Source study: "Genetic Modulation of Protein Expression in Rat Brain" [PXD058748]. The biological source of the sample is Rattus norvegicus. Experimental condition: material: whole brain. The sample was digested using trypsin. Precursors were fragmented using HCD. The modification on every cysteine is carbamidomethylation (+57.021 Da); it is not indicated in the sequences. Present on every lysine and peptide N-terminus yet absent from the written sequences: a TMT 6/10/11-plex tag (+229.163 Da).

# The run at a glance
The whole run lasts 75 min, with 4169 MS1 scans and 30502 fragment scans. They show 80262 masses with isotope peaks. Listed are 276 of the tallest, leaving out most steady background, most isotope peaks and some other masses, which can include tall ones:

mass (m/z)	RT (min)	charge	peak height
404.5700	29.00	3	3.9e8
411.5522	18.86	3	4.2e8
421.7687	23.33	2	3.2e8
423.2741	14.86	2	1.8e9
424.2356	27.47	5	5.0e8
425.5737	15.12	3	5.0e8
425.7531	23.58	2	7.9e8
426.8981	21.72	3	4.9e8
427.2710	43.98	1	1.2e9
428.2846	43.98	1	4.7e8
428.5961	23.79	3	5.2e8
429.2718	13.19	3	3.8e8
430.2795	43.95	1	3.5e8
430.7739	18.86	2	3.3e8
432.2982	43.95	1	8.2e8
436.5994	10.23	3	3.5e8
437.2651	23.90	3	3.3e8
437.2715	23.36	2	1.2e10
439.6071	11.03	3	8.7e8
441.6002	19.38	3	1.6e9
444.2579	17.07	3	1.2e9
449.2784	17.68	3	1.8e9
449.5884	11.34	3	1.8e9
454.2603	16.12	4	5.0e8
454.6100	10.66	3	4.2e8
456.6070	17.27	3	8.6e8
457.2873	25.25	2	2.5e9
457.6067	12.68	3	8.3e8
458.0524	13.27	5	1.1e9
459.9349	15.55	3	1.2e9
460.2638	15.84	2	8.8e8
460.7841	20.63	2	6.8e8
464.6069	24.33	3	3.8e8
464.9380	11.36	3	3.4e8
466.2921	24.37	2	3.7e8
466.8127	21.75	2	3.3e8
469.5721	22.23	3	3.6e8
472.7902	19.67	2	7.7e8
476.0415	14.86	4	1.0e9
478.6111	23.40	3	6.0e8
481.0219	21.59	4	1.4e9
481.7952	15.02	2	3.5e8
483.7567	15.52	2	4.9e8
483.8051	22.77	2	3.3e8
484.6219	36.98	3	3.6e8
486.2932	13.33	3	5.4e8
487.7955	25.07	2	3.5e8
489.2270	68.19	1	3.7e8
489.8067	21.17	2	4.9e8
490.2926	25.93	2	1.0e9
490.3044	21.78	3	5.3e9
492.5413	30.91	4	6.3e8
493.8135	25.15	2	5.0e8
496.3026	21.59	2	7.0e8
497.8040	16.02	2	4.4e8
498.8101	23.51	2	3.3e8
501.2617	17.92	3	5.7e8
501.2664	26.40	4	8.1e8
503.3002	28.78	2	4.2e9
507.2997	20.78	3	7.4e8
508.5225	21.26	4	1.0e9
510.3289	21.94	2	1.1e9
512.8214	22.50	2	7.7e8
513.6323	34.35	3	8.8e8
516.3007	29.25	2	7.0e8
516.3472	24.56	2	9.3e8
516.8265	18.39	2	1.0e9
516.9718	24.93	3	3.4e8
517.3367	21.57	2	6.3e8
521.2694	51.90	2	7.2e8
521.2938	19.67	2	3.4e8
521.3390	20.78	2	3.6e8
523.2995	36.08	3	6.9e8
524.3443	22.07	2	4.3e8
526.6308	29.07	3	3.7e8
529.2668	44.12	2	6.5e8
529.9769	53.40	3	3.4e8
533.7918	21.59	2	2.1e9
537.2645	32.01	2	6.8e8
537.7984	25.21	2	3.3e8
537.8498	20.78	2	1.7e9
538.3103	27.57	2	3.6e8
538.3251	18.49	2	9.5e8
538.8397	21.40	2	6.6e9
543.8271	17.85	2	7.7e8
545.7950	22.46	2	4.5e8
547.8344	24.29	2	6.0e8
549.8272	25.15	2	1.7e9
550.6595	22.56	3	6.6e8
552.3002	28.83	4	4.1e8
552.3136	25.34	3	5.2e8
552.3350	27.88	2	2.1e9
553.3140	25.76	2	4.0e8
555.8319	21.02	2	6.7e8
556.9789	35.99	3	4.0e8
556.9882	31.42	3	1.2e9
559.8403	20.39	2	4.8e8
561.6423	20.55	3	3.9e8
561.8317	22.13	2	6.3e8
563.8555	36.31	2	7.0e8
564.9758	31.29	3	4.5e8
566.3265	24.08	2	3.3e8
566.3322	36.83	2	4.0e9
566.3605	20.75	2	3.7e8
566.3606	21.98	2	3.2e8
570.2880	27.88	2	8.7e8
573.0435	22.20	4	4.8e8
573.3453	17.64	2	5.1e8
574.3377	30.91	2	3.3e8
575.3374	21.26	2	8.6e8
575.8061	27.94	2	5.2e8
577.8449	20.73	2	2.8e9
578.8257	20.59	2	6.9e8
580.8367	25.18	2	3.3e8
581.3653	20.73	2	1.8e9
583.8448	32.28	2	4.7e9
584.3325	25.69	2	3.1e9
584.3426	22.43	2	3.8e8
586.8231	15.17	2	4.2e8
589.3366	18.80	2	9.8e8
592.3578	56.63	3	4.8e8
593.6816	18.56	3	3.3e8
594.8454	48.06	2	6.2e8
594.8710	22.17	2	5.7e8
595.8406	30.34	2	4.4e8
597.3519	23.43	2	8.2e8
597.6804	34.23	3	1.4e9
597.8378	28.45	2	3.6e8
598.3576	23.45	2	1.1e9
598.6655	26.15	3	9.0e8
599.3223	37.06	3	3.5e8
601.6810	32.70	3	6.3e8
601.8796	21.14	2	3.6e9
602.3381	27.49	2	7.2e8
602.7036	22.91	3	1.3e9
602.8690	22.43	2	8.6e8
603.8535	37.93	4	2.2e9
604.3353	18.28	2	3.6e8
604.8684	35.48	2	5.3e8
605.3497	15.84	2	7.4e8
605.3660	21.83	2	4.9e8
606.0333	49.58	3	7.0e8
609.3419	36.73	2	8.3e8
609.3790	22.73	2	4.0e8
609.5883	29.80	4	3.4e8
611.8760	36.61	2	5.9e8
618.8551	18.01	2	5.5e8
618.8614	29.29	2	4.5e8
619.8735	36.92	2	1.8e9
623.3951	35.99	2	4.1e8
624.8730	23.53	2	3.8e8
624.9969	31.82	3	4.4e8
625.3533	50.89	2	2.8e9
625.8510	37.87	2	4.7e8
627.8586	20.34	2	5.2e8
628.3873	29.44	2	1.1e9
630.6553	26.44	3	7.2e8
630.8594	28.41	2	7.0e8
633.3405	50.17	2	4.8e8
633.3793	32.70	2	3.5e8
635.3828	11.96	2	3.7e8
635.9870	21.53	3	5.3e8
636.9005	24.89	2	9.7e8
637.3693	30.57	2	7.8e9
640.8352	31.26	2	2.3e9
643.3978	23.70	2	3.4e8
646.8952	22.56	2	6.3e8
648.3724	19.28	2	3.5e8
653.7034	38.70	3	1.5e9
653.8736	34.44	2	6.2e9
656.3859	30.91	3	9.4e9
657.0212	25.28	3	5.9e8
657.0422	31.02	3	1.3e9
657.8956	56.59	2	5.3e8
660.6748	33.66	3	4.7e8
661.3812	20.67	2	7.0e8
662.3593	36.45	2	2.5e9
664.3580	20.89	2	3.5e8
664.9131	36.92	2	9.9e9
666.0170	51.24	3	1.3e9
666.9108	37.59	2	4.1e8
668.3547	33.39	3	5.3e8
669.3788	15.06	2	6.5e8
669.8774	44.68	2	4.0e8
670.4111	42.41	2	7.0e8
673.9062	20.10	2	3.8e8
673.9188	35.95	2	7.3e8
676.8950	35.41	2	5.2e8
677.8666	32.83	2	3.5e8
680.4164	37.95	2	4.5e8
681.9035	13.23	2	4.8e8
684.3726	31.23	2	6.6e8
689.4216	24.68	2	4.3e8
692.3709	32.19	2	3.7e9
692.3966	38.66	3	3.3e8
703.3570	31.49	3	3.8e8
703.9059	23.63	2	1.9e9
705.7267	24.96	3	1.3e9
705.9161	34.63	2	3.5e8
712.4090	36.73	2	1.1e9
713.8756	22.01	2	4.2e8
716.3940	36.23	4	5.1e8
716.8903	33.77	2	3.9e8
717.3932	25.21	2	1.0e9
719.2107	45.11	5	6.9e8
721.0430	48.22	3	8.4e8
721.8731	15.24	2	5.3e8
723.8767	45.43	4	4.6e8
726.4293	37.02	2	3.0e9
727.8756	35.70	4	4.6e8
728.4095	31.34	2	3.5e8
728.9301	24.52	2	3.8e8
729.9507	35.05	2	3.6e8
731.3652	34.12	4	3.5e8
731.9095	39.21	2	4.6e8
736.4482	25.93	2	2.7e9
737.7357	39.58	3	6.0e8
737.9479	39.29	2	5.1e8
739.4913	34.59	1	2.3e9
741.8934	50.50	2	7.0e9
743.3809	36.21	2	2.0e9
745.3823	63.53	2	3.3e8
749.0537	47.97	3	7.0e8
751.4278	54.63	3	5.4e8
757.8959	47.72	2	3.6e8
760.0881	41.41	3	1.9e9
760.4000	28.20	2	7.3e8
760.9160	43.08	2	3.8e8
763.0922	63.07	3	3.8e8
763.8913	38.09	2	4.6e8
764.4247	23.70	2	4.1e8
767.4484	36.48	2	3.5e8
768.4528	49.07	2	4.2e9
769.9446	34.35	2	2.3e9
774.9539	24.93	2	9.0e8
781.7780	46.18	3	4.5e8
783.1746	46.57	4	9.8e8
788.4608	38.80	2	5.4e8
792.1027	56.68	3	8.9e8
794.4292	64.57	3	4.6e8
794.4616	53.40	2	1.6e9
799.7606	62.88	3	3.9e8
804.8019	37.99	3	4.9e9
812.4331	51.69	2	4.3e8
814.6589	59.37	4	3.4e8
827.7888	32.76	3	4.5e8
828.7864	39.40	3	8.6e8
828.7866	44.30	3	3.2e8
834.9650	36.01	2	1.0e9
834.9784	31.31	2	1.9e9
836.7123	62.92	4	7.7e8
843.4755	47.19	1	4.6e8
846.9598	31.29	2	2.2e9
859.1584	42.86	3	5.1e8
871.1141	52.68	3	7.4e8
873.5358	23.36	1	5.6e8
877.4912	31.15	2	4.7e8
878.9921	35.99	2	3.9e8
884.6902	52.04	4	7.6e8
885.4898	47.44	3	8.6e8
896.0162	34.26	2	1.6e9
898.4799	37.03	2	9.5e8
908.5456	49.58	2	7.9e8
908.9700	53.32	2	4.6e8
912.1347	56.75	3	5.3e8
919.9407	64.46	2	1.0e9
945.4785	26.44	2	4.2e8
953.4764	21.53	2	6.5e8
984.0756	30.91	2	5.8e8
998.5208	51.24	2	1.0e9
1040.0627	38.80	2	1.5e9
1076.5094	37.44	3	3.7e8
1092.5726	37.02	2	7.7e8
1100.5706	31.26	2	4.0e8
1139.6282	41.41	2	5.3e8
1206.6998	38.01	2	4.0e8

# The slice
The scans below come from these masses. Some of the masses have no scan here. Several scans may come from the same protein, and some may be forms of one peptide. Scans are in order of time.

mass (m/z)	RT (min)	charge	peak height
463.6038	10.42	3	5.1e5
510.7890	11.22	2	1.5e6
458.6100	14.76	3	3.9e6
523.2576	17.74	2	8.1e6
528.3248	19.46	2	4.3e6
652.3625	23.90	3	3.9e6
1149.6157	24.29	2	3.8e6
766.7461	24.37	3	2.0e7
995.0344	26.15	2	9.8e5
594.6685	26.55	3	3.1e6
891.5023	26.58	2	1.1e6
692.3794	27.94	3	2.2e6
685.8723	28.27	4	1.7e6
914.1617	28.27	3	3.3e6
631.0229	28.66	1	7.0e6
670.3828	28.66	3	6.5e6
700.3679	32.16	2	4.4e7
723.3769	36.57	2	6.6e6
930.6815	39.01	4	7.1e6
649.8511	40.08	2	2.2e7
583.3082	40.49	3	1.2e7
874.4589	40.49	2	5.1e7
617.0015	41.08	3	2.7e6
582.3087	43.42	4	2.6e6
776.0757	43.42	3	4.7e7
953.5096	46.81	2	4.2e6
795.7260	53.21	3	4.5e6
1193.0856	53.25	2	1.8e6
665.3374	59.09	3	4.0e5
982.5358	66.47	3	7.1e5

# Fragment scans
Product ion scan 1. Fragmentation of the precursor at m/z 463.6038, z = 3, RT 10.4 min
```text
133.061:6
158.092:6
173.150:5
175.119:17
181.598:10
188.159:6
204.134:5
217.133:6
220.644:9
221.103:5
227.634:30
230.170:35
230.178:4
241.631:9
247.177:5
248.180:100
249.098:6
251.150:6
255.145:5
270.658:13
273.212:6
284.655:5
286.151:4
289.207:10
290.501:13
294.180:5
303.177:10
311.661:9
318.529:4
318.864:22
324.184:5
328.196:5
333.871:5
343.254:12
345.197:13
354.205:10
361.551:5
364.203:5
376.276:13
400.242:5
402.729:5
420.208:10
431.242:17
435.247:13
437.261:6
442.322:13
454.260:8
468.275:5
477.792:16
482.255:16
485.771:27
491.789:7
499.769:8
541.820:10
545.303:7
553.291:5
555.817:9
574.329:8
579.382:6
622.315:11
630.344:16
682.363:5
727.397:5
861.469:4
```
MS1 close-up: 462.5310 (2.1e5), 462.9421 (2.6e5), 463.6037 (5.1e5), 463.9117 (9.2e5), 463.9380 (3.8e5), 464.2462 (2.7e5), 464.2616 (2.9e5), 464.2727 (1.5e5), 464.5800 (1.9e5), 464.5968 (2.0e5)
Shortlist:
1) IVHQHLEQR - 90%
Protein: Ermin (Ermn, Q5RJL0)
Fragment assignments:
158.092: y1-NH3+
175.119: y1+
230.170: intact tag
286.151: y2-NH3+
303.177: y2+
343.254: b1+
442.322: b2+
545.303: y4+
579.382: b3+
682.363: y5+

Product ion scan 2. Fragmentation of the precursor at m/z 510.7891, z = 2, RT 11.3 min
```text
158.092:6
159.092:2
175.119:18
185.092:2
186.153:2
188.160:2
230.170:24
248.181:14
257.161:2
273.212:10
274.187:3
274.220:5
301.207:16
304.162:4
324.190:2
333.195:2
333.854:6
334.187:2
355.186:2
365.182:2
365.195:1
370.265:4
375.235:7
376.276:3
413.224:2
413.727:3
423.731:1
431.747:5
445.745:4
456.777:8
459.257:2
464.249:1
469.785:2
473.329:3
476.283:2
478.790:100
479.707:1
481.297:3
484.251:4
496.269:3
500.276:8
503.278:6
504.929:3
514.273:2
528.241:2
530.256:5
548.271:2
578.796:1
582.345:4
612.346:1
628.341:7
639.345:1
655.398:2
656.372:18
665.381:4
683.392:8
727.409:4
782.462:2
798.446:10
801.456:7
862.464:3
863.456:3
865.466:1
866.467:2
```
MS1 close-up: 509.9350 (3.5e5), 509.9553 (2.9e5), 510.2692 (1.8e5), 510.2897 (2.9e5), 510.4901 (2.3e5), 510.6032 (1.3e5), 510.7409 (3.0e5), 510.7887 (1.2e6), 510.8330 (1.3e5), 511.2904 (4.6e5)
Shortlist:
1) APM[Oxidation]TTVR - 99%
Protein: Kelch-like family member 13 (Klhl13, F1LM44)
Fragment assignments:
158.092: y1-NH3+
175.119: y1+
230.170: intact tag
257.161: y2-NH3+
273.212: a1+
274.187: y2+
301.207: b1+
370.265: a2+
375.235: y3+
459.257: y4-NH3+
476.283: y4+
478.790: prec-CH4SO++
481.297: b3-CH4SO+
582.345: b4-CH4SO+
656.372: y6-CH4SO+
683.392: b5-CH4SO+
782.462: b6-CH4SO+

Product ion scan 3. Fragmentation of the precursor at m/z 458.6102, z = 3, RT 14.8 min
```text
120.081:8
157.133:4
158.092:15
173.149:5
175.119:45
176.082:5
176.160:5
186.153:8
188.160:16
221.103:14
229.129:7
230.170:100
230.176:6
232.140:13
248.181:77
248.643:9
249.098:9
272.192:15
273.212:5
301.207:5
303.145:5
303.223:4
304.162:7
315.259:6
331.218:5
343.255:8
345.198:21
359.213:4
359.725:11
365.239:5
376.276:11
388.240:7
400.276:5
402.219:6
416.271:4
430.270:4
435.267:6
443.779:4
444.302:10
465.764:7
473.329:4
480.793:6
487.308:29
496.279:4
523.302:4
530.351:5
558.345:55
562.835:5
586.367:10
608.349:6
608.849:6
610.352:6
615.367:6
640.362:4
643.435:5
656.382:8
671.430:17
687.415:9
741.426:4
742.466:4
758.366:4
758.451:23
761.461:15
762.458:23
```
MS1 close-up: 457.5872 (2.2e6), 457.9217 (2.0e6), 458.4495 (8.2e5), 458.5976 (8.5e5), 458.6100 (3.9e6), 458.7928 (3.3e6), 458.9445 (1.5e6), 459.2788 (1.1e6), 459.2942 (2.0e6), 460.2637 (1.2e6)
Shortlist:
1) ITPDKEGR - 98%
Protein: protein-tyrosine-phosphatase (Ptpn3, A0ABK0L0K4)
Fragment assignments:
158.092: y1-NH3+
175.119: y1+
230.170: intact tag
232.140: y2+
315.259: a1+
343.255: b1+
359.725: y4++
444.302: b2+
465.764: y6++
562.835: b6-H2O++
656.382: b4+
687.415: prec++

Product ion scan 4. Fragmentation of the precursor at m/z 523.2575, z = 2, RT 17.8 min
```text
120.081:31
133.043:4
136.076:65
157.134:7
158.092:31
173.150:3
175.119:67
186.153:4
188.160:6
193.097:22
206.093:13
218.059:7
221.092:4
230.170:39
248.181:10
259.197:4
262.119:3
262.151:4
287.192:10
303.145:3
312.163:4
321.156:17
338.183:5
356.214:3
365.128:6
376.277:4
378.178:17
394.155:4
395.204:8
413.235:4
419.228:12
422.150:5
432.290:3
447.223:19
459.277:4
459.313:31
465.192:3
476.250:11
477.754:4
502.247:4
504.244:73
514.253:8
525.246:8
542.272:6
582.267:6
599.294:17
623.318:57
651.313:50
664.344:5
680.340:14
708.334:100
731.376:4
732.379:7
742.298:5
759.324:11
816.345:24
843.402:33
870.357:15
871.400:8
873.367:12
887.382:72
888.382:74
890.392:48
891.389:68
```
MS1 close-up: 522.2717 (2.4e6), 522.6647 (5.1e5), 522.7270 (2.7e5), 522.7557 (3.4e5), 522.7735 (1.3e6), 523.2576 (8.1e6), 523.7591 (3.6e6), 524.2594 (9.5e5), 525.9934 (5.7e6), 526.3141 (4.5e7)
Shortlist:
1) GCGFGYR - 99%
Protein: E3 ubiquitin-protein ligase RNF123 (Rnf123, D3ZXK7)
Fragment assignments:
120.081: Imm-F
133.043: Imm-C(cam)
136.076: Imm-Y
158.092: y1-NH3+
175.119: y1+
193.097: int. GY-CO
218.059: int. CG
221.092: int. GY
230.170: intact tag
259.197: a1+
262.119: int. GFG
287.192: b1+
321.156: y2-NH3+
338.183: y2+
365.128: int. CGF
378.178: y3-NH3+
395.204: y3+
419.228: a2+
422.150: int. CGFG
447.223: b2+
476.250: a3+
504.244: b3+
514.253: prec-H2O++
525.246: y4-NH3+
542.272: y4+
582.267: y5-NH3+
599.294: y5+
623.318: a4+
651.313: b4+
680.340: a5+
708.334: b5+
742.298: y6-NH3+
759.324: y6+
843.402: a6+
871.400: b6+

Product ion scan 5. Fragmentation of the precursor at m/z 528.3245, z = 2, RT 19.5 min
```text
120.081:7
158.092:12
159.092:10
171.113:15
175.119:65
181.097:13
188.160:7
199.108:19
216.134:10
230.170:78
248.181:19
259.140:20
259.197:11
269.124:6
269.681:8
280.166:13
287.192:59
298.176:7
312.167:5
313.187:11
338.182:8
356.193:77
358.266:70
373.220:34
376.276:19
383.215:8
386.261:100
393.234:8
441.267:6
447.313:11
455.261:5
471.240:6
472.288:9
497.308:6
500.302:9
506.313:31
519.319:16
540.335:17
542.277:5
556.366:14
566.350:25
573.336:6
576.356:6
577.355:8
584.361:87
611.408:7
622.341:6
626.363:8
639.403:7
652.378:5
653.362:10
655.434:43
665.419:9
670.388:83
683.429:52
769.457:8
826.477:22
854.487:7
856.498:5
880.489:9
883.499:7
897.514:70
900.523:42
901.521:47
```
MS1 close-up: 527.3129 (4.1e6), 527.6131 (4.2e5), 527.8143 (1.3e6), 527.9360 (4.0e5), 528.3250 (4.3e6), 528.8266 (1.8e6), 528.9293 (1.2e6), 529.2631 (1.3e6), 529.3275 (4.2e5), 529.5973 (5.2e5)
Shortlist:
1) GVPTVPTR - 99%
Protein: Armadillo repeat containing, X-linked 2 (Armcx2, A0A8I5ZLU9)
Fragment assignments:
158.092: y1-NH3+
171.113: int. PT-CO
175.119: y1+
181.097: int. PT-H2O
199.108: int. PT
230.170: intact tag
259.140: y2-NH3+
259.197: a1+
280.166: int. VPT-H2O
287.192: b1+
298.176: int. VPT
356.193: y3-NH3+
358.266: a2+
373.220: y3+
386.261: b2+
455.261: y4-NH3+
472.288: y4+
519.319: prec-H2O++
556.366: a4+
566.350: b4-H2O+
573.336: y5+
584.361: b4+
652.378: y6-H2O+
653.362: y6-NH3+
655.434: a5+
665.419: b5-H2O+
670.388: y6+
683.429: b5+
769.457: y7+

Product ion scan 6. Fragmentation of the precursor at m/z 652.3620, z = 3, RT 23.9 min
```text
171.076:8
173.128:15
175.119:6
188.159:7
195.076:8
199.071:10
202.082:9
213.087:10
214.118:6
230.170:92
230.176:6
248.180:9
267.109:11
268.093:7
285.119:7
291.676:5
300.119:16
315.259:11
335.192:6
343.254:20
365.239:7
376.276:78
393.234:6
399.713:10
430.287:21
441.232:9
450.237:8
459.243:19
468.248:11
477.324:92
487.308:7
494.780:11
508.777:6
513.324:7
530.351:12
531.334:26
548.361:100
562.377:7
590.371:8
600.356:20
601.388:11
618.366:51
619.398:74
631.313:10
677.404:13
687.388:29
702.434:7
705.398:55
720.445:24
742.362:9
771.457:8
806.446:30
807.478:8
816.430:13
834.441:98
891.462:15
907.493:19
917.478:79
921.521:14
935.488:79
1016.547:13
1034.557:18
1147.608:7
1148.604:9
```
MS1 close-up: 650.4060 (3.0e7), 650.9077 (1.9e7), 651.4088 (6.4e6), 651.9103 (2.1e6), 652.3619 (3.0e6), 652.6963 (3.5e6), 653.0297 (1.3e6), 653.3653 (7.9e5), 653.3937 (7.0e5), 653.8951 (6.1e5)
Shortlist:
1) LSTSSETVNSTAATK - 99%
Protein: Neuronal tyrosine-phosphorylated phosphoinositide-3-kinase adaptor 2 (Nyap2, A0A8I5ZK71)
Fragment assignments:
202.082: int. NS
214.118: int. VN
230.170: intact tag
315.259: a1+
343.254: b1+
376.276: y1+
430.287: b2+
477.324: y2+
513.324: b3-H2O+
530.351: y3-H2O+
531.334: b3+
548.361: y3+
590.371: a4+
600.356: b4-H2O+
601.388: y4-H2O+
618.366: b4+
619.398: y4+
677.404: a5+
687.388: b5-H2O+
702.434: y5-H2O+
705.398: b5+
720.445: y5+
806.446: a6+
807.478: y6+
816.430: b6-H2O+
834.441: b6+
907.493: a7+
917.478: b7-H2O+
921.521: y7+
935.488: b7+
1016.547: b8-H2O+
1034.557: b8+
1148.604: b9+

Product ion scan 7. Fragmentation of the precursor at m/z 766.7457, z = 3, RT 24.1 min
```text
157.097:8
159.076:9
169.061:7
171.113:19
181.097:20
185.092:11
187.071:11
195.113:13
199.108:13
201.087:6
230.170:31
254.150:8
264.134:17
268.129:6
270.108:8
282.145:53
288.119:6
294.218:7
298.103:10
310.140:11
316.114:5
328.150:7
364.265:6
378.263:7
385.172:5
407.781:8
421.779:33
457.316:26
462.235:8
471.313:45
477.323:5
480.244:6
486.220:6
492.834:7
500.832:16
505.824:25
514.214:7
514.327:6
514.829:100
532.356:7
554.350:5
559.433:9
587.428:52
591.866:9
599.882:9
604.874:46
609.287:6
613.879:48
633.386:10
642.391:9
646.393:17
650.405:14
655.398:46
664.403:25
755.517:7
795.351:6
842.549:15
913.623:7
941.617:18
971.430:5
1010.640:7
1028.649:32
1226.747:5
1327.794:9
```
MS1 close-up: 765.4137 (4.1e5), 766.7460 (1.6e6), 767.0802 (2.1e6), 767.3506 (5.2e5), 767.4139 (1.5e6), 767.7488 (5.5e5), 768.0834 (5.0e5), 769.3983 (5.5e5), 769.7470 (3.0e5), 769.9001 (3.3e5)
Shortlist:
1) KPASVSPTTPPSPTEGEAS - 90%
Protein: Cytoplasmic dynein 1 light intermediate chain 1 (Dync1li1, Q9QXU8)
Fragment assignments:
157.097: int. SP-CO
159.076: y2-H2O+
169.061: int. EG-H2O
171.113: int. PT-CO
181.097: int. PT-H2O
185.092: int. SP
187.071: int. EG
195.113: int. PP
199.108: int. PT
201.087: int. EA
230.170: intact tag
264.134: int. PPS-H2O
282.145: int. PPS
288.119: y3-H2O+
294.218: b1++
298.103: int. EGE-H2O
310.140: int. PTE-H2O
316.114: int. EGE
328.150: int. PTE
378.263: b3++
385.172: int. PTEG
421.779: b4++
471.313: b5++
480.244: int. PPSPT
505.824: b6-H2O++
514.214: int. PTEGE
514.829: b6++
554.350: b7-H2O++
559.433: a1+
587.428: b1+
604.874: b8-H2O++
609.287: int. PPSPTE
613.879: b8++
655.398: b9-H2O++
664.403: b9++
755.517: b3+
842.549: b4+
913.623: a5+
941.617: b5+
971.430: y10+
1010.640: b6-H2O+
1028.649: b6+
1226.747: b8+
1327.794: b9+

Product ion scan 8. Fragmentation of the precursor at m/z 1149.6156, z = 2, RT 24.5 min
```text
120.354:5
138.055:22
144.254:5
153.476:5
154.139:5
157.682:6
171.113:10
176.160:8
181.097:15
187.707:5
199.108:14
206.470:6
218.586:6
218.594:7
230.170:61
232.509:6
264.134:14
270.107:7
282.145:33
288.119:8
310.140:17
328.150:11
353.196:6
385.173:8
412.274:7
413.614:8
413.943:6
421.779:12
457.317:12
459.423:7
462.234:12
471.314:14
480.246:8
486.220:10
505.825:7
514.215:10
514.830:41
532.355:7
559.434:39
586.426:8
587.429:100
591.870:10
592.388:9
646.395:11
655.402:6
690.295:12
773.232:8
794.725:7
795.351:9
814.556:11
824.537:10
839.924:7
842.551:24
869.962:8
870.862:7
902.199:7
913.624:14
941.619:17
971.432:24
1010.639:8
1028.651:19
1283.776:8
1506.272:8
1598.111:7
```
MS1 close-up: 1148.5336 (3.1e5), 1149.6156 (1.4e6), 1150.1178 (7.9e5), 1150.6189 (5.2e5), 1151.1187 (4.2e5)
Same neutral mass as scan 7, in a different charge state and at about the same time. Recurring here: scan 7's b1+, b4+, b5+, b6+ and y10+.
Shortlist:
1) KPASVSPTTPPSPTEGEAS - 90%
Protein: Cytoplasmic dynein 1 light intermediate chain 1 (Dync1li1, Q9QXU8)
Fragment assignments:
230.170: intact tag
264.134: int. PPS-H2O
282.145: int. PPS
288.119: y3-H2O+
310.140: int. PTE-H2O
328.150: int. PTE
385.173: int. PTEG
480.246: int. PPSPT
514.215: int. PTEGE
559.434: a1+
587.429: b1+
655.402: b9-H2O++
690.295: y7+
814.556: a4+
824.537: b4-H2O+
842.551: b4+
913.624: a5+
941.619: b5+
971.432: y10+
1010.639: b6-H2O+
1028.651: b6+

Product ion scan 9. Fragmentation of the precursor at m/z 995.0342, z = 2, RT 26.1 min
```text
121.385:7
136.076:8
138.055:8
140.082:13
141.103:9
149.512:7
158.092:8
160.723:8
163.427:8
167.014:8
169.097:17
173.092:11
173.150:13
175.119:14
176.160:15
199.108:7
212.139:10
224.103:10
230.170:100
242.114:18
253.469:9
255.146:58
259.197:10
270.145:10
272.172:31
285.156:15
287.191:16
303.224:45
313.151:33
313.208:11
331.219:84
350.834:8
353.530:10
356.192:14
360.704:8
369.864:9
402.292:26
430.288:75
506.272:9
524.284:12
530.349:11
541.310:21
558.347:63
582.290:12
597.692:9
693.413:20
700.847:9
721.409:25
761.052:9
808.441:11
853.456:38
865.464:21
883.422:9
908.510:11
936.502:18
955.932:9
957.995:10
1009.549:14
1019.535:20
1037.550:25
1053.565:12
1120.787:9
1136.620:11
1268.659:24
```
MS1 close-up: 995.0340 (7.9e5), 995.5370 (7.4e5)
Shortlist:
1) TVQYSGATVPSGAPATPR - 99%
Protein: Armadillo repeat containing, X-linked 2 (Armcx2, A0A8I5ZLU9)
Fragment assignments:
136.076: Imm-Y
141.103: int. AP-CO
158.092: y1-NH3+
169.097: int. AP
173.092: int. AT
175.119: y1+
199.108: int. TP
224.103: int. PSG-H2O
230.170: intact tag
242.114: int. PSG
255.146: y2-NH3+
270.145: int. PAT
272.172: y2+
303.224: a1+
313.151: int. PSGA
331.219: b1+
356.192: y3-NH3+
402.292: a2+
430.288: b2+
524.284: y5-NH3+
530.349: a3+
541.310: y5+
558.347: b3+
693.413: a4+
721.409: b4+
808.441: b5+
853.456: y9+
865.464: b6+
908.510: a7+
936.502: b7+
1009.549: a8+
1019.535: b8-H2O+
1037.550: b8+
1053.565: y11+
1136.620: b9+
1268.659: y14+

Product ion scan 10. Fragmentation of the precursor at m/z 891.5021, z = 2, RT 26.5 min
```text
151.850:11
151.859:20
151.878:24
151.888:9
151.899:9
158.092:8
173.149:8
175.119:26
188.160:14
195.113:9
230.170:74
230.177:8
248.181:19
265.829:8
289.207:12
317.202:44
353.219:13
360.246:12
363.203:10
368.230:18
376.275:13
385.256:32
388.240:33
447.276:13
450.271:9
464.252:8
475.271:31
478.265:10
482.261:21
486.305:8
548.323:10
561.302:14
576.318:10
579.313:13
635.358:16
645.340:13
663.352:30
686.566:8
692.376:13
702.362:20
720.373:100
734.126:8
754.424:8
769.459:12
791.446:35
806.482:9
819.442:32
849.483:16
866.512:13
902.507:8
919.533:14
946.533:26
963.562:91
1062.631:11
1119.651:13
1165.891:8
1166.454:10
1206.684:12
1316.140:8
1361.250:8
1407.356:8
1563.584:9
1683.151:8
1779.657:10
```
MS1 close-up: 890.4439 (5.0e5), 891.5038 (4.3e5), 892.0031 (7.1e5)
Shortlist:
1) SASTSGVPPPSVTPLR - 99%
Protein: Neuronal tyrosine-phosphorylated phosphoinositide-3-kinase adaptor 2 (Nyap2, A0A8I5ZK71)
Fragment assignments:
158.092: y1-NH3+
175.119: y1+
195.113: int. PP
230.170: intact tag
289.207: a1+
317.202: b1+
360.246: a2+
368.230: y3-NH3+
385.256: y3+
388.240: b2+
447.276: a3+
475.271: b3+
478.265: int. PPPSV
482.261: int. PPSVT
486.305: y4+
548.323: a4+
576.318: b4+
579.313: int. PPPSVT
635.358: a5+
645.340: b5-H2O+
663.352: b5+
692.376: a6+
702.362: b6-H2O+
720.373: b6+
769.459: y7+
791.446: a7+
819.442: b7+
849.483: y8-NH3+
866.512: y8+
946.533: y9-NH3+
963.562: y9+
1062.631: y10+
1119.651: y11+
1206.684: y12+

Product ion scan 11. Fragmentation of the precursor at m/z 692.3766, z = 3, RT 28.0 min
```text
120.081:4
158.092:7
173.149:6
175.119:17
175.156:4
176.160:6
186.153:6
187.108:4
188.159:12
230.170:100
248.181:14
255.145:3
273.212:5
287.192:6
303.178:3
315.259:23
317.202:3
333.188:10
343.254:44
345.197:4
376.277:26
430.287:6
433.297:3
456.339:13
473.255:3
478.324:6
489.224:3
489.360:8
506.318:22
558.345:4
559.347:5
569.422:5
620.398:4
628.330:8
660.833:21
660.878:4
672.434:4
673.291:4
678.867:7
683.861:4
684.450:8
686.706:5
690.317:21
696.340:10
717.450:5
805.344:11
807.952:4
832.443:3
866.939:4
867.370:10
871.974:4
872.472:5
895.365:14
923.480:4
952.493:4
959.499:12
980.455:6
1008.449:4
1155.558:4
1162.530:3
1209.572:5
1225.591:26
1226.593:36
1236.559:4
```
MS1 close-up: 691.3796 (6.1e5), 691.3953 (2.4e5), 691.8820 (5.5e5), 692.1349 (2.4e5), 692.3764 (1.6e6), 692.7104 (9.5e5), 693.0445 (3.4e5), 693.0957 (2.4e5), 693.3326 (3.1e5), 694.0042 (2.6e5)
Shortlist:
1) LLLDNKDDNGGEASR - 99%
Protein: E3 ubiquitin-protein ligase RNF123 (Rnf123, D3ZXK7)
Fragment assignments:
158.092: y1-NH3+
175.119: y1+
230.170: intact tag
315.259: a1+
333.188: y3+
343.254: b1+
456.339: b2+
569.422: b3+
673.291: y7-NH3+
684.450: b4+
686.706: prec-NH3+++
690.317: y7+
696.340: y11++
805.344: y8+
866.939: y14++
871.974: b12++
872.472: b12++ isotope

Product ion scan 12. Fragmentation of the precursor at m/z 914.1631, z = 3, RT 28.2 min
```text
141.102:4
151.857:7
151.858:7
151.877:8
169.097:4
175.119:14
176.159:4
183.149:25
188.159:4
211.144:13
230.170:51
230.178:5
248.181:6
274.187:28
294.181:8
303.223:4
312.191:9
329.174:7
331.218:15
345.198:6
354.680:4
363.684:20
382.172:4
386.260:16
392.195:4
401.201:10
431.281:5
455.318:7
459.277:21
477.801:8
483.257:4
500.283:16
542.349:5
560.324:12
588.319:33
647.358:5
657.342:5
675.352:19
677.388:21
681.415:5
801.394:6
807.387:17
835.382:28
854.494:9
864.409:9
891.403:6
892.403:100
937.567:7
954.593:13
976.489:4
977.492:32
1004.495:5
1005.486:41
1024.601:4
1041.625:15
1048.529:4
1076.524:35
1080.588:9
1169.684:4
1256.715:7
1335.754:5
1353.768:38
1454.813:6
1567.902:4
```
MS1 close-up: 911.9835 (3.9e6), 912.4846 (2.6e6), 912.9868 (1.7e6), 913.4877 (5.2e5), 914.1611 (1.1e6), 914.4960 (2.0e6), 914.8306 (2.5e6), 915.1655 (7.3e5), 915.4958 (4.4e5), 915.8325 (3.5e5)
Shortlist:
1) TQESCGIAPLTPSQSPKPEVR - 99%
Protein: Heat shock protein family A (Hsp70) member 12B (Hspa12b, A0A8I5Y935)
Fragment assignments:
141.102: int. AP-CO
169.097: int. AP
175.119: y1+
183.149: int. PL-CO
211.144: int. PL
230.170: intact tag
274.187: y2+
294.181: int. PLT-H2O
303.223: a1+
312.191: int. PLT
331.218: b1+
431.281: a2+
455.318: int. PK
459.277: b2+
477.801: y6++
483.257: y4-NH3+
500.283: y4+
542.349: int. SPK
560.324: a3+
588.319: b3+
647.358: a4+
657.342: b4-H2O+
675.352: b4+
677.388: y10++
681.415: int. PKPE
807.387: a5+
835.382: b5+
854.494: int. PSQSPK
864.409: a6+
892.403: b6+
937.567: y6-NH3+
954.593: y6+
977.492: a7+
1005.486: b7+
1024.601: y7-NH3+
1041.625: y7+
1048.529: a8+
1076.524: b8+
1169.684: y8+
1256.715: y9+
1335.754: y10-H2O+
1353.768: y10+
1454.813: y11+
1567.902: y12+

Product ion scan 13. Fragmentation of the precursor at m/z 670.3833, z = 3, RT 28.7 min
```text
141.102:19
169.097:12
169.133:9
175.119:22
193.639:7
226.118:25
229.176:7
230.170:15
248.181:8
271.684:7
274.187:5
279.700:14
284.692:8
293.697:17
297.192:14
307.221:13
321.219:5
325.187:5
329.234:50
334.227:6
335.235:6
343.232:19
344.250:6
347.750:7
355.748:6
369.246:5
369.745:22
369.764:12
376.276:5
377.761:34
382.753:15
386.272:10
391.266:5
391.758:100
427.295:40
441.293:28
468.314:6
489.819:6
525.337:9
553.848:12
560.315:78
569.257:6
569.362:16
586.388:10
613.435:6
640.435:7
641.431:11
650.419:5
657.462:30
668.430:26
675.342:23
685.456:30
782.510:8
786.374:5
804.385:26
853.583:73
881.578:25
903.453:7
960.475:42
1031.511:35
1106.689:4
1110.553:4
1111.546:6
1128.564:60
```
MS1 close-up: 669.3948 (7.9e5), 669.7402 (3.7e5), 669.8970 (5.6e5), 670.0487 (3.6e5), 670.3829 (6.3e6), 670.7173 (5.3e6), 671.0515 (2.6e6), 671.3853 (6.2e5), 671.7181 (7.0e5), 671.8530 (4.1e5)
Shortlist:
1) RVTVPVPAGVEDGQTVR - 99%
Protein: DnaJ homolog subfamily A member 3, mitochondrial (Dnaja3, A6K4R9)
Fragment assignments:
141.102: int. PA-CO
169.097: int. PA
175.119: y1+
193.639: b1++
226.118: int. PAG
230.170: intact tag
274.187: y2+
284.692: b3-H2O++
293.697: b3++
325.187: int. VPAG
334.227: b4-H2O++
343.232: b4++
382.753: b5-H2O++
386.272: b1+
391.758: b5++
441.293: b6++
468.314: b2-NH3+
489.819: b7++
525.337: b8++
553.848: b9++
560.315: y5+
569.257: int. PAGVED
569.362: b3-NH3+
586.388: b3+
657.462: a4+
668.430: b4-NH3+
675.342: y6+
685.456: b4+
782.510: b5+
786.374: y7-H2O+
804.385: y7+
853.583: a6+
881.578: b6+
903.453: y8+
960.475: y9+
1031.511: y10+
1106.689: b9+
1110.553: y11-H2O+
1111.546: y11-NH3+
1128.564: y11+

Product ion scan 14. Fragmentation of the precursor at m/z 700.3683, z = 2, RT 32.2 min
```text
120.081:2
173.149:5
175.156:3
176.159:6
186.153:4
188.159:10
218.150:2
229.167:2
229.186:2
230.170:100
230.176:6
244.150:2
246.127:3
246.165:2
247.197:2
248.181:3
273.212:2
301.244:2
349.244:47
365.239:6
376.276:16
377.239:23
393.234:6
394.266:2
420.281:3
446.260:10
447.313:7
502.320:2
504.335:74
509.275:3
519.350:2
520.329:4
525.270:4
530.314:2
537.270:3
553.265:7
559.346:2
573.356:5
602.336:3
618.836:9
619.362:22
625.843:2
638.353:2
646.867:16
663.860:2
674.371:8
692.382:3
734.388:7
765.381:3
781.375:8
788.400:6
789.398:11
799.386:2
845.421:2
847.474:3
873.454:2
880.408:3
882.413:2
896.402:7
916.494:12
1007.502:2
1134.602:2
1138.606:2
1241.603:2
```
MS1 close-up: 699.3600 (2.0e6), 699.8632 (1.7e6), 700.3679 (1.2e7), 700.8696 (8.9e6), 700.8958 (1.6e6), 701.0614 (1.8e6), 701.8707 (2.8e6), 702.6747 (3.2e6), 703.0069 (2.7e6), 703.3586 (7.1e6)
Shortlist:
1) YCLDDQK - 99%
Protein: MDM2 binding protein (Mtbp, A0A8I5Y8Y0)
Fragment assignments:
230.170: intact tag
365.239: a1+
376.276: y1+
393.234: b1+
504.335: y2+
525.270: a2+
553.265: b2+
602.336: y3-NH3+
619.362: y3+
638.353: a3+
734.388: y4+
781.375: b4+
847.474: y5+
896.402: b5+
1007.502: y6+

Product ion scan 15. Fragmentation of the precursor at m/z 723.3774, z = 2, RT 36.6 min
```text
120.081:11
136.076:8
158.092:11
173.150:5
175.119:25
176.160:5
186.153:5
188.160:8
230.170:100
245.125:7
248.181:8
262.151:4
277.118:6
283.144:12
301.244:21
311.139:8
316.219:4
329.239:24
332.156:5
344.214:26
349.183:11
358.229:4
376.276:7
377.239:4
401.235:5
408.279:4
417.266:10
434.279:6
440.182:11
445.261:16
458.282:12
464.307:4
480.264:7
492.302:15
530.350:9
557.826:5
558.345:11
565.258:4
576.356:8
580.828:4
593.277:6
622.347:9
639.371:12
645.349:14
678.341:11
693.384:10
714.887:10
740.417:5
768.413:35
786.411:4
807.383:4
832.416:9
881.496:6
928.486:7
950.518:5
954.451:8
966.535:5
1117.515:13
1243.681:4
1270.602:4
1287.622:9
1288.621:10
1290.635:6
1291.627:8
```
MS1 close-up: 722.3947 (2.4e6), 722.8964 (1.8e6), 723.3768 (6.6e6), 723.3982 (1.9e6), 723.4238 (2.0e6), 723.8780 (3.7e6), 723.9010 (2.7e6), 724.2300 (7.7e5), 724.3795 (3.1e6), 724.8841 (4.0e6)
Shortlist:
1) VYFEISESSR - 99%
Protein: Ryanodine receptor 2 (Ryr2, B0LPN4)
Fragment assignments:
120.081: Imm-F
136.076: Imm-Y
158.092: y1-NH3+
175.119: y1+
230.170: intact tag
245.125: y2-NH3+
262.151: y2+
301.244: a1+
329.239: b1+
332.156: y3-NH3+
349.183: y3+
440.182: int. YFE
464.307: a2+
492.302: b2+
565.258: y5+
639.371: b3+
678.341: y6+
740.417: a4+
768.413: b4+
807.383: y7+
881.496: b5+
950.518: b6-H2O+
954.451: y8+
1117.515: y9+

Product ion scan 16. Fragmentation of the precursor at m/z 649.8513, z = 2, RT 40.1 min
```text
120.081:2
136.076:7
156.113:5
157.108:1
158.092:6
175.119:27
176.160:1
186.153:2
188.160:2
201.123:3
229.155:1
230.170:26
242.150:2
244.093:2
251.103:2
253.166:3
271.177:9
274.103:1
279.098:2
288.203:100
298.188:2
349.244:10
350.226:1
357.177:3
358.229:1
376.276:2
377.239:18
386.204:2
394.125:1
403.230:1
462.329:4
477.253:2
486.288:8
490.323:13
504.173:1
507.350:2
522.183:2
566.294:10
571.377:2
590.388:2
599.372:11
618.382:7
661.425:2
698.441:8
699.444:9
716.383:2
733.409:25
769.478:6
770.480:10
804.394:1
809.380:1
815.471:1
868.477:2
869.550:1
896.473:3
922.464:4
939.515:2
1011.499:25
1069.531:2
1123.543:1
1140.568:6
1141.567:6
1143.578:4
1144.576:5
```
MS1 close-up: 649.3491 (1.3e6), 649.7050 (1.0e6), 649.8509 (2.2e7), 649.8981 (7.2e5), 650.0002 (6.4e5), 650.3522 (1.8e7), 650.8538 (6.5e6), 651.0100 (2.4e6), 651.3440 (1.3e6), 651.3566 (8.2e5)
Shortlist:
1) FLQDYDIR - 99%
Protein: Calmodulin-regulated spectrin-associated protein 2 (Camsap2, D4AEC2)
Fragment assignments:
120.081: Imm-F
136.076: Imm-Y
157.108: y1-H2O+
158.092: y1-NH3+
175.119: y1+
230.170: intact tag
242.150: int. LQ
244.093: int. QD
251.103: int. DY-CO
271.177: y2-NH3+
279.098: int. DY
288.203: y2+
349.244: a1+
357.177: int. LQD
377.239: b1+
386.204: y3-NH3+
394.125: int. DYD
403.230: y3+
462.329: a2+
490.323: b2+
522.183: int. QDYD
566.294: y4+
590.388: a3+
618.382: b3+
716.383: b4-NH3+
733.409: b4+
809.380: y6+
868.477: a5+
896.473: b5+
922.464: y7+
1011.499: b6+

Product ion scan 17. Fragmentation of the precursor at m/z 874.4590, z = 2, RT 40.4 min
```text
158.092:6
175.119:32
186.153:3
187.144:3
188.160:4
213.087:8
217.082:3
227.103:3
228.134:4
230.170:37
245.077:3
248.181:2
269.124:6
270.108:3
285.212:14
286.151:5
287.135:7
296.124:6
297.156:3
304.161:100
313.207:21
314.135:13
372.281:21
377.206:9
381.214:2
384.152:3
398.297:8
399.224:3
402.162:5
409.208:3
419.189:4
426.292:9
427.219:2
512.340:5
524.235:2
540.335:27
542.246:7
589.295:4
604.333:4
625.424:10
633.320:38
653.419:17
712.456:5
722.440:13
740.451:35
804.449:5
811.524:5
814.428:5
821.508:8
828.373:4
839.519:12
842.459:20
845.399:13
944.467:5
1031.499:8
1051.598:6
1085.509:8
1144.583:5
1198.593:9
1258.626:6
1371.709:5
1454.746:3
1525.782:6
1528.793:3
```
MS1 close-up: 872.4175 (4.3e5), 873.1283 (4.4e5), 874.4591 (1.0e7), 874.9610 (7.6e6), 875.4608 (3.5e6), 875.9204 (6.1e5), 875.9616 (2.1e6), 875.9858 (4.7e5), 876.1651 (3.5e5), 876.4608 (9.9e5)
Shortlist:
1) M[Oxidation]INLSVPDTIDER - 99%
Protein: Plastin-3 (Pls3, Q63598)
Fragment assignments:
158.092: y1-NH3+
175.119: y1+
230.170: intact tag
286.151: y2-H2O+
287.135: y2-NH3+
296.124: int. PDT-H2O
304.161: y2+
314.135: int. PDT
377.206: b1+
402.162: y3-NH3+
419.189: y3+
426.292: b2-CH4SO+
427.219: int. PDTI
540.335: b3-CH4SO+
542.246: int. PDTID
604.333: b3+
633.320: y5+
653.419: b4-CH4SO+
740.451: b5-CH4SO+
804.449: b5+
828.373: y7-NH3+
839.519: b6-CH4SO+
842.459: prec-CH4SO++
845.399: y7+
944.467: y8+
1031.499: y9+
1051.598: b8-CH4SO+
1144.583: y10+
1258.626: y11+
1371.709: y12+

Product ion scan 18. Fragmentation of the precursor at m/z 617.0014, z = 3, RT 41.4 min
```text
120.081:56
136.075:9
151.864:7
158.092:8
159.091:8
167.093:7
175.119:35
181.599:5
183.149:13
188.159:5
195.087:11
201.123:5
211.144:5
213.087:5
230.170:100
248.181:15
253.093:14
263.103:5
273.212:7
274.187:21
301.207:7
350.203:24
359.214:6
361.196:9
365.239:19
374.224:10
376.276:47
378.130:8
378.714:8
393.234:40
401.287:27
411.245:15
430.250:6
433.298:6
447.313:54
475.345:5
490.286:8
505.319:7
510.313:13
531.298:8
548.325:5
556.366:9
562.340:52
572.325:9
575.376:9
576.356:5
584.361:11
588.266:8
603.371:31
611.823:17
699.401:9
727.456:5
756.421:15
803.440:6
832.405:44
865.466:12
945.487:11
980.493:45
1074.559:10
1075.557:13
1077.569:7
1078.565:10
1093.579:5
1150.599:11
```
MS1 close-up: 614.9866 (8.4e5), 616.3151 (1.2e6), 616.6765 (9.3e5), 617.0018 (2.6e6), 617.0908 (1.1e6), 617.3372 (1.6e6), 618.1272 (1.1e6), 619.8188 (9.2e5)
Shortlist:
1) YPIFDDLGHDAK - 99%
Protein: Neuronal tyrosine-phosphorylated phosphoinositide-3-kinase adaptor 2 (Nyap2, A0A8I5ZK71)
Fragment assignments:
120.081: Imm-F
136.075: Imm-Y
167.093: int. GH-CO
183.149: int. PI-CO
195.087: int. GH
211.144: int. PI
230.170: intact tag
253.093: int. HD
263.103: int. FD
350.203: y4++
365.239: a1+
376.276: y1+
378.130: int. FDD
378.714: y5++
393.234: b1+
447.313: y2+
490.286: b2+
562.340: y3+
575.376: a3+
588.266: int. PIFDD
603.371: b3+
699.401: y4+
756.421: y5+
865.466: b5+
980.493: b6+
1093.579: b7+
1150.599: b8+

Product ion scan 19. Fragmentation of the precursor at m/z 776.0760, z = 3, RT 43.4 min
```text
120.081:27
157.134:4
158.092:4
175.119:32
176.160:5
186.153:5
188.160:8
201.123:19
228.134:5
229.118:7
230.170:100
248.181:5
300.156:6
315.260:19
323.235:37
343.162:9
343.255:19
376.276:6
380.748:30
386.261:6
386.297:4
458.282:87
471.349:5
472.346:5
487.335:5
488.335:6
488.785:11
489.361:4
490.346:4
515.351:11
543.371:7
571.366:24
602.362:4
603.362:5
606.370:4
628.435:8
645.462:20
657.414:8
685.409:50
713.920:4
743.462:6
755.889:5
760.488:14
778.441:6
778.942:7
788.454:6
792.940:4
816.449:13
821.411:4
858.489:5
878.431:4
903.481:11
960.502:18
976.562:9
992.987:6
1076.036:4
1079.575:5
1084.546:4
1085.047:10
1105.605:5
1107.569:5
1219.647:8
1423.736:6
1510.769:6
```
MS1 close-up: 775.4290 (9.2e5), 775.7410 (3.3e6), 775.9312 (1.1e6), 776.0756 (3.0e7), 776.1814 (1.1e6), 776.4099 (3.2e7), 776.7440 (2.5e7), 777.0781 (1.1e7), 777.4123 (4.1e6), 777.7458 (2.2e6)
Shortlist:
1) IDINMSGFNETDDLKR - 99%
Protein: Plastin-3 (Pls3, Q63598)
Fragment assignments:
120.081: Imm-F
158.092: y1-NH3+
175.119: y1+
201.123: int. DI-CO
228.134: int. IN
229.118: int. DI
230.170: intact tag
315.260: a1+
323.235: y3++
343.162: int. DIN
343.255: b1+
380.748: y4++
458.282: b2+
471.349: int. LK
488.785: y6++
515.351: y2-NH3+
543.371: a3+
571.366: b3+
628.435: y3-NH3+
645.462: y3+
657.414: a4+
685.409: b4+
743.462: y4-NH3+
755.889: y11++
760.488: y4+
788.454: a5+
816.449: b5+
821.411: y12++
858.489: y5-NH3+
878.431: y13++
903.481: b6+
960.502: b7+
976.562: y6+
1079.575: a8+
1105.605: y7+
1107.569: b8+
1219.647: y8+
1423.736: y10+
1510.769: y11+

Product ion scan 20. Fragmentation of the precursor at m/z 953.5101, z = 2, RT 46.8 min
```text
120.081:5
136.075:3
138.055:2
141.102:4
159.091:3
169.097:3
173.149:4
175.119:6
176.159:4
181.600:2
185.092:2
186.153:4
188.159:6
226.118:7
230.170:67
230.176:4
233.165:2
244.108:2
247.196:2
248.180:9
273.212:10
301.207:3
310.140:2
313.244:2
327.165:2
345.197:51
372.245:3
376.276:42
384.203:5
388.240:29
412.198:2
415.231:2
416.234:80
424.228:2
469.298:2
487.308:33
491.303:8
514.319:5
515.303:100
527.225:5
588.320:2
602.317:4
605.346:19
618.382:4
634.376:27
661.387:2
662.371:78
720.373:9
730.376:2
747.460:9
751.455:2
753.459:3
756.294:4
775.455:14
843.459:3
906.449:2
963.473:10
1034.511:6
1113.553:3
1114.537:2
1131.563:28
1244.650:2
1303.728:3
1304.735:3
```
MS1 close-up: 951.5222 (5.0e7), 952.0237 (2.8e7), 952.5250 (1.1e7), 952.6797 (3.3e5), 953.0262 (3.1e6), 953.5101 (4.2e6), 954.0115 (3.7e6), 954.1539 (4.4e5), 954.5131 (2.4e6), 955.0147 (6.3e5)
Shortlist:
1) DAVFIPAGWDNDK - 99%
Protein: Cytoplasmic dynein 1 light intermediate chain 1 (Dync1li1, Q9QXU8)
Fragment assignments:
120.081: Imm-F
141.102: int. PA-CO
159.091: Imm-W
169.097: int. PA
226.118: int. PAG
230.170: intact tag
244.108: int. GW
345.197: b1+
376.276: y1+
388.240: a2+
412.198: int. PAGW
416.234: b2+
487.308: a3+
491.303: y2+
515.303: b3+
527.225: int. PAGWD
588.320: y3-NH3+
605.346: y3+
634.376: a4+
662.371: b4+
720.373: y4+
747.460: a5+
775.455: b5+
906.449: y5+
963.473: y6+
1034.511: y7+
1113.553: y8-H2O+
1114.537: y8-NH3+
1131.563: y8+
1244.650: y9+

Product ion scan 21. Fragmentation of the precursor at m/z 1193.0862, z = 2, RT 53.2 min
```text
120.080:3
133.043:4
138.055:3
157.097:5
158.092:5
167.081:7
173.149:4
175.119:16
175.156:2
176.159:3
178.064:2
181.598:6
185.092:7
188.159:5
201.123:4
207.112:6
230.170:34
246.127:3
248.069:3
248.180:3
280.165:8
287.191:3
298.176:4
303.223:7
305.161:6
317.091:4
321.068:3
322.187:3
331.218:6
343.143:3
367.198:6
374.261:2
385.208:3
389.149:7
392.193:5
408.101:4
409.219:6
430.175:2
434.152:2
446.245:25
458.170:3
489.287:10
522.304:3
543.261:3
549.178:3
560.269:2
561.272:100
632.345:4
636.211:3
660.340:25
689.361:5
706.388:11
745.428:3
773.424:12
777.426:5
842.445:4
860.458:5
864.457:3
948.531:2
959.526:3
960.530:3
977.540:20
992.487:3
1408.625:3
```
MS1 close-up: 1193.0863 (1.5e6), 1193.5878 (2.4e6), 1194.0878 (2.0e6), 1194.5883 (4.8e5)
Shortlist:
1) TDDVISCCLDLSAPSISFR - 99%
Protein: Ryanodine receptor 2 (Ryr2, B0LPN4)
Fragment assignments:
120.080: Imm-F
133.043: Imm-C(cam)
157.097: int. PS-CO
158.092: y1-NH3+
167.081: int. PS-H2O
175.119: y1+
185.092: int. PS
201.123: int. IS
230.170: intact tag
248.069: int. SC
280.165: int. PSI-H2O
298.176: int. PSI
303.223: a1+
305.161: y2-NH3+
321.068: int. CC
322.187: y2+
331.218: b1+
385.208: int. PSIS
389.149: int. CLD
392.193: y3-NH3+
408.101: int. SCC
409.219: y3+
434.152: int. CCL
446.245: b2+
522.304: y4+
543.261: b3-H2O+
549.178: int. CCLD
561.272: b3+
632.345: a4+
660.340: b4+
689.361: y6-NH3+
706.388: y6+
745.428: a5+
773.424: b5+
777.426: y7+
842.445: b6-H2O+
860.458: b6+
864.457: y8+
959.526: y9-H2O+
960.530: y9-H2O+ isotope
977.540: y9+
1408.625: b10+

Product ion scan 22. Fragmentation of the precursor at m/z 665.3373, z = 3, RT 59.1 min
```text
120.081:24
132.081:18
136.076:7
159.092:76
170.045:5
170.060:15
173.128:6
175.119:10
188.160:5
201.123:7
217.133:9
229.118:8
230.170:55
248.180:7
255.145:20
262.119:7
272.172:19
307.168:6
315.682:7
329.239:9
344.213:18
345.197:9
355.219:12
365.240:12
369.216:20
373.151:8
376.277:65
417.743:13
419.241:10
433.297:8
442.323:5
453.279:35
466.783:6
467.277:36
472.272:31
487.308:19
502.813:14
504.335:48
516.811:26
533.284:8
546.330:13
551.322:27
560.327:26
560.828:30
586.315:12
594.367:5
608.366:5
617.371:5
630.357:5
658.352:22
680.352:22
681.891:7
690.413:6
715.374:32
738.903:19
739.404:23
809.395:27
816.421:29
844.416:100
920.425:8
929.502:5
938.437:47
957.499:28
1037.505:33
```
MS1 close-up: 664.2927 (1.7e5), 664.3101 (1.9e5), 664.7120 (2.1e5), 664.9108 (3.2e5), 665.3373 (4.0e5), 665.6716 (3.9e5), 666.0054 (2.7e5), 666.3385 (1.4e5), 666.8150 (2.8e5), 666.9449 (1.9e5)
Shortlist:
1) NQWGEIVEEFNFPR - 99%
Protein: AT-rich interactive domain-containing protein 2 (Arid2, D3ZJU0)
Fragment assignments:
120.081: Imm-F
159.092: Imm-W
175.119: y1+
201.123: int. VE-CO
229.118: int. VE
230.170: intact tag
255.145: y2-NH3+
262.119: int. FN
272.172: y2+
344.213: b1+
373.151: int. WGE
419.241: y3+
472.272: b2+
533.284: y4+
630.357: a3+
658.352: b3+
680.352: y5+
715.374: b4+
809.395: y6+
816.421: a5+
844.416: b5+
920.425: y7-H2O+
929.502: a6+
938.437: y7+
957.499: b6+
1037.505: y8+

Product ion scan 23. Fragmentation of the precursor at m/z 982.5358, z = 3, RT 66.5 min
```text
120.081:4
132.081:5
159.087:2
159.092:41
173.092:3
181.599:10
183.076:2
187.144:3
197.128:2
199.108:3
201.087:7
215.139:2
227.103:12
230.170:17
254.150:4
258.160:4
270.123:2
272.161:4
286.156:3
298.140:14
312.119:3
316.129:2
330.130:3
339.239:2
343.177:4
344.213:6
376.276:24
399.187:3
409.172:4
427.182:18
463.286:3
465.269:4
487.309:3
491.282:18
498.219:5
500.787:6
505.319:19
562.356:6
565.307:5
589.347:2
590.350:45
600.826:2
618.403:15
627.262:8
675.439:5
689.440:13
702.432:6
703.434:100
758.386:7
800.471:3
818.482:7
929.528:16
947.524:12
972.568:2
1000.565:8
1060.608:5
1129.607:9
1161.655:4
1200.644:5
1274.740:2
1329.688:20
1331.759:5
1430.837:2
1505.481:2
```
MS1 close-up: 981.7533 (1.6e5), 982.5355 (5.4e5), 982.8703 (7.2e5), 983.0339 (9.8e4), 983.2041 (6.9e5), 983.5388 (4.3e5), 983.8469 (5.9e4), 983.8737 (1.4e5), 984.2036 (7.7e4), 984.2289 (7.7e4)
Shortlist:
1) NFVIPEAEAEWVGLTLEEALEK - 99%
Protein: Large ribosomal subunit protein bL28m (Mrpl28, A0A8I6AFT9)
Fragment assignments:
120.081: Imm-F
159.092: Imm-W
173.092: int. EA-CO
183.076: int. EA-H2O
187.144: int. LT-CO
197.128: int. LT-H2O
199.108: int. PE-CO
201.087: int. EA
215.139: int. LT
227.103: int. PE
230.170: intact tag
254.150: int. GLT-H2O
258.160: int. WV-CO
272.161: int. GLT
286.156: int. WV
298.140: int. PEA
312.119: int. EAE-H2O
316.129: int. EW
330.130: int. EAE
343.177: int. WVG
344.213: b1+
376.276: y1+
427.182: int. PEAE
463.286: a2+
487.309: y2-H2O+
491.282: b2+
498.219: int. PEAEA
505.319: y2+
562.356: a3+
590.350: b3+
618.403: y3+
627.262: int. PEAEAE
675.439: a4+
689.440: y4+
703.434: b4+
800.471: y5-H2O+
818.482: y5+
929.528: b6+
947.524: y6+
972.568: a7+
1000.565: b7+
1060.608: y7+
1129.607: b8+
1161.655: y8+
1200.644: b9+
1274.740: y9+
1329.688: b10+
1331.759: y10+
1430.837: y11+

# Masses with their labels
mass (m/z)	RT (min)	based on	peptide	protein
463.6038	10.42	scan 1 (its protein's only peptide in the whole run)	IVHQHLEQR	Ermn (rests on one peptide)
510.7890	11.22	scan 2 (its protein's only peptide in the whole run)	APM[Oxidation]TTVR	Klhl13 (rests on one peptide)
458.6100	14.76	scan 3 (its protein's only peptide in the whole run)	ITPDKEGR	Ptpn3 (rests on one peptide)
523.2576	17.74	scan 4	GCGFGYR	Rnf123
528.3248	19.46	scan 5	GVPTVPTR	Armcx2
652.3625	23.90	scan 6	LSTSSETVNSTAATK	Nyap2
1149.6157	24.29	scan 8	KPASVSPTTPPSPTEGEAS	Dync1li1
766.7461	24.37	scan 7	KPASVSPTTPPSPTEGEAS	Dync1li1
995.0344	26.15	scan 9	TVQYSGATVPSGAPATPR	Armcx2
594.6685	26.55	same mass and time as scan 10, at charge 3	SASTSGVPPPSVTPLR	Nyap2
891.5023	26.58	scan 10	SASTSGVPPPSVTPLR	Nyap2
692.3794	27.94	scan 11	LLLDNKDDNGGEASR	Rnf123
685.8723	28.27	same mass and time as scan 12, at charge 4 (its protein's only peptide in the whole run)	TQESCGIAPLTPSQSPKPEVR	Hspa12b (rests on one peptide)
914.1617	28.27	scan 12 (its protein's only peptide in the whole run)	TQESCGIAPLTPSQSPKPEVR	Hspa12b (rests on one peptide)
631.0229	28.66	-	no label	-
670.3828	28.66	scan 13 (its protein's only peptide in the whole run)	RVTVPVPAGVEDGQTVR	Dnaja3 (rests on one peptide)
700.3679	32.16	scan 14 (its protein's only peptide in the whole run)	YCLDDQK	Mtbp (rests on one peptide)
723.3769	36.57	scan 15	VYFEISESSR	Ryr2
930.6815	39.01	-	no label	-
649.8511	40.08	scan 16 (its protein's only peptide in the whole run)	FLQDYDIR	Camsap2 (rests on one peptide)
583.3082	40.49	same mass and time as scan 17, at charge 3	M[Oxidation]INLSVPDTIDER	Pls3
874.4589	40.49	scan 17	M[Oxidation]INLSVPDTIDER	Pls3
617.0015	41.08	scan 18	YPIFDDLGHDAK	Nyap2
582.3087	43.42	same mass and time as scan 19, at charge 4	IDINMSGFNETDDLKR	Pls3
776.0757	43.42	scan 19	IDINMSGFNETDDLKR	Pls3
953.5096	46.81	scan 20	DAVFIPAGWDNDK	Dync1li1
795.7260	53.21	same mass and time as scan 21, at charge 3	TDDVISCCLDLSAPSISFR	Ryr2
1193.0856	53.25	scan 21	TDDVISCCLDLSAPSISFR	Ryr2
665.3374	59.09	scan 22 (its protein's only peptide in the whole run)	NQWGEIVEEFNFPR	Arid2 (rests on one peptide)
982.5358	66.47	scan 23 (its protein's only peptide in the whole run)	NFVIPEAEAEWVGLTLEEALEK	Mrpl28 (rests on one peptide)

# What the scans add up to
- Scans 4 and 11: 2 peptides of E3 ubiquitin-protein ligase RNF123 (Rnf123, D3ZXK7). These scans cover residues 508-522 and 980-986 of its 1318 residues.
- Scans 5 and 9: 2 peptides of Armadillo repeat containing, X-linked 2 (Armcx2, A0A8I5ZLU9). These scans cover residues 285-292 and 316-333 of its 770 residues.
- Scans 6, 10 and 18: 3 peptides of Neuronal tyrosine-phosphorylated phosphoinositide-3-kinase adaptor 2 (Nyap2, A0A8I5ZK71). These scans cover residues 151-165, 305-316 and 650-665 of its 749 residues.
- Scans 7, 8 and 20: 2 peptides of Cytoplasmic dynein 1 light intermediate chain 1 (Dync1li1, Q9QXU8). These scans cover residues 319-331 and 505-523 of its 523 residues.
- Scans 15 and 21: 2 peptides of Ryanodine receptor 2 (Ryr2, B0LPN4). These scans cover residues 744-762 and 4136-4145 of its 4955 residues.
- Scans 17 and 19: 2 peptides of Plastin-3 (Pls3, Q63598). These scans cover residues 169-181 and 321-336 of its 630 residues.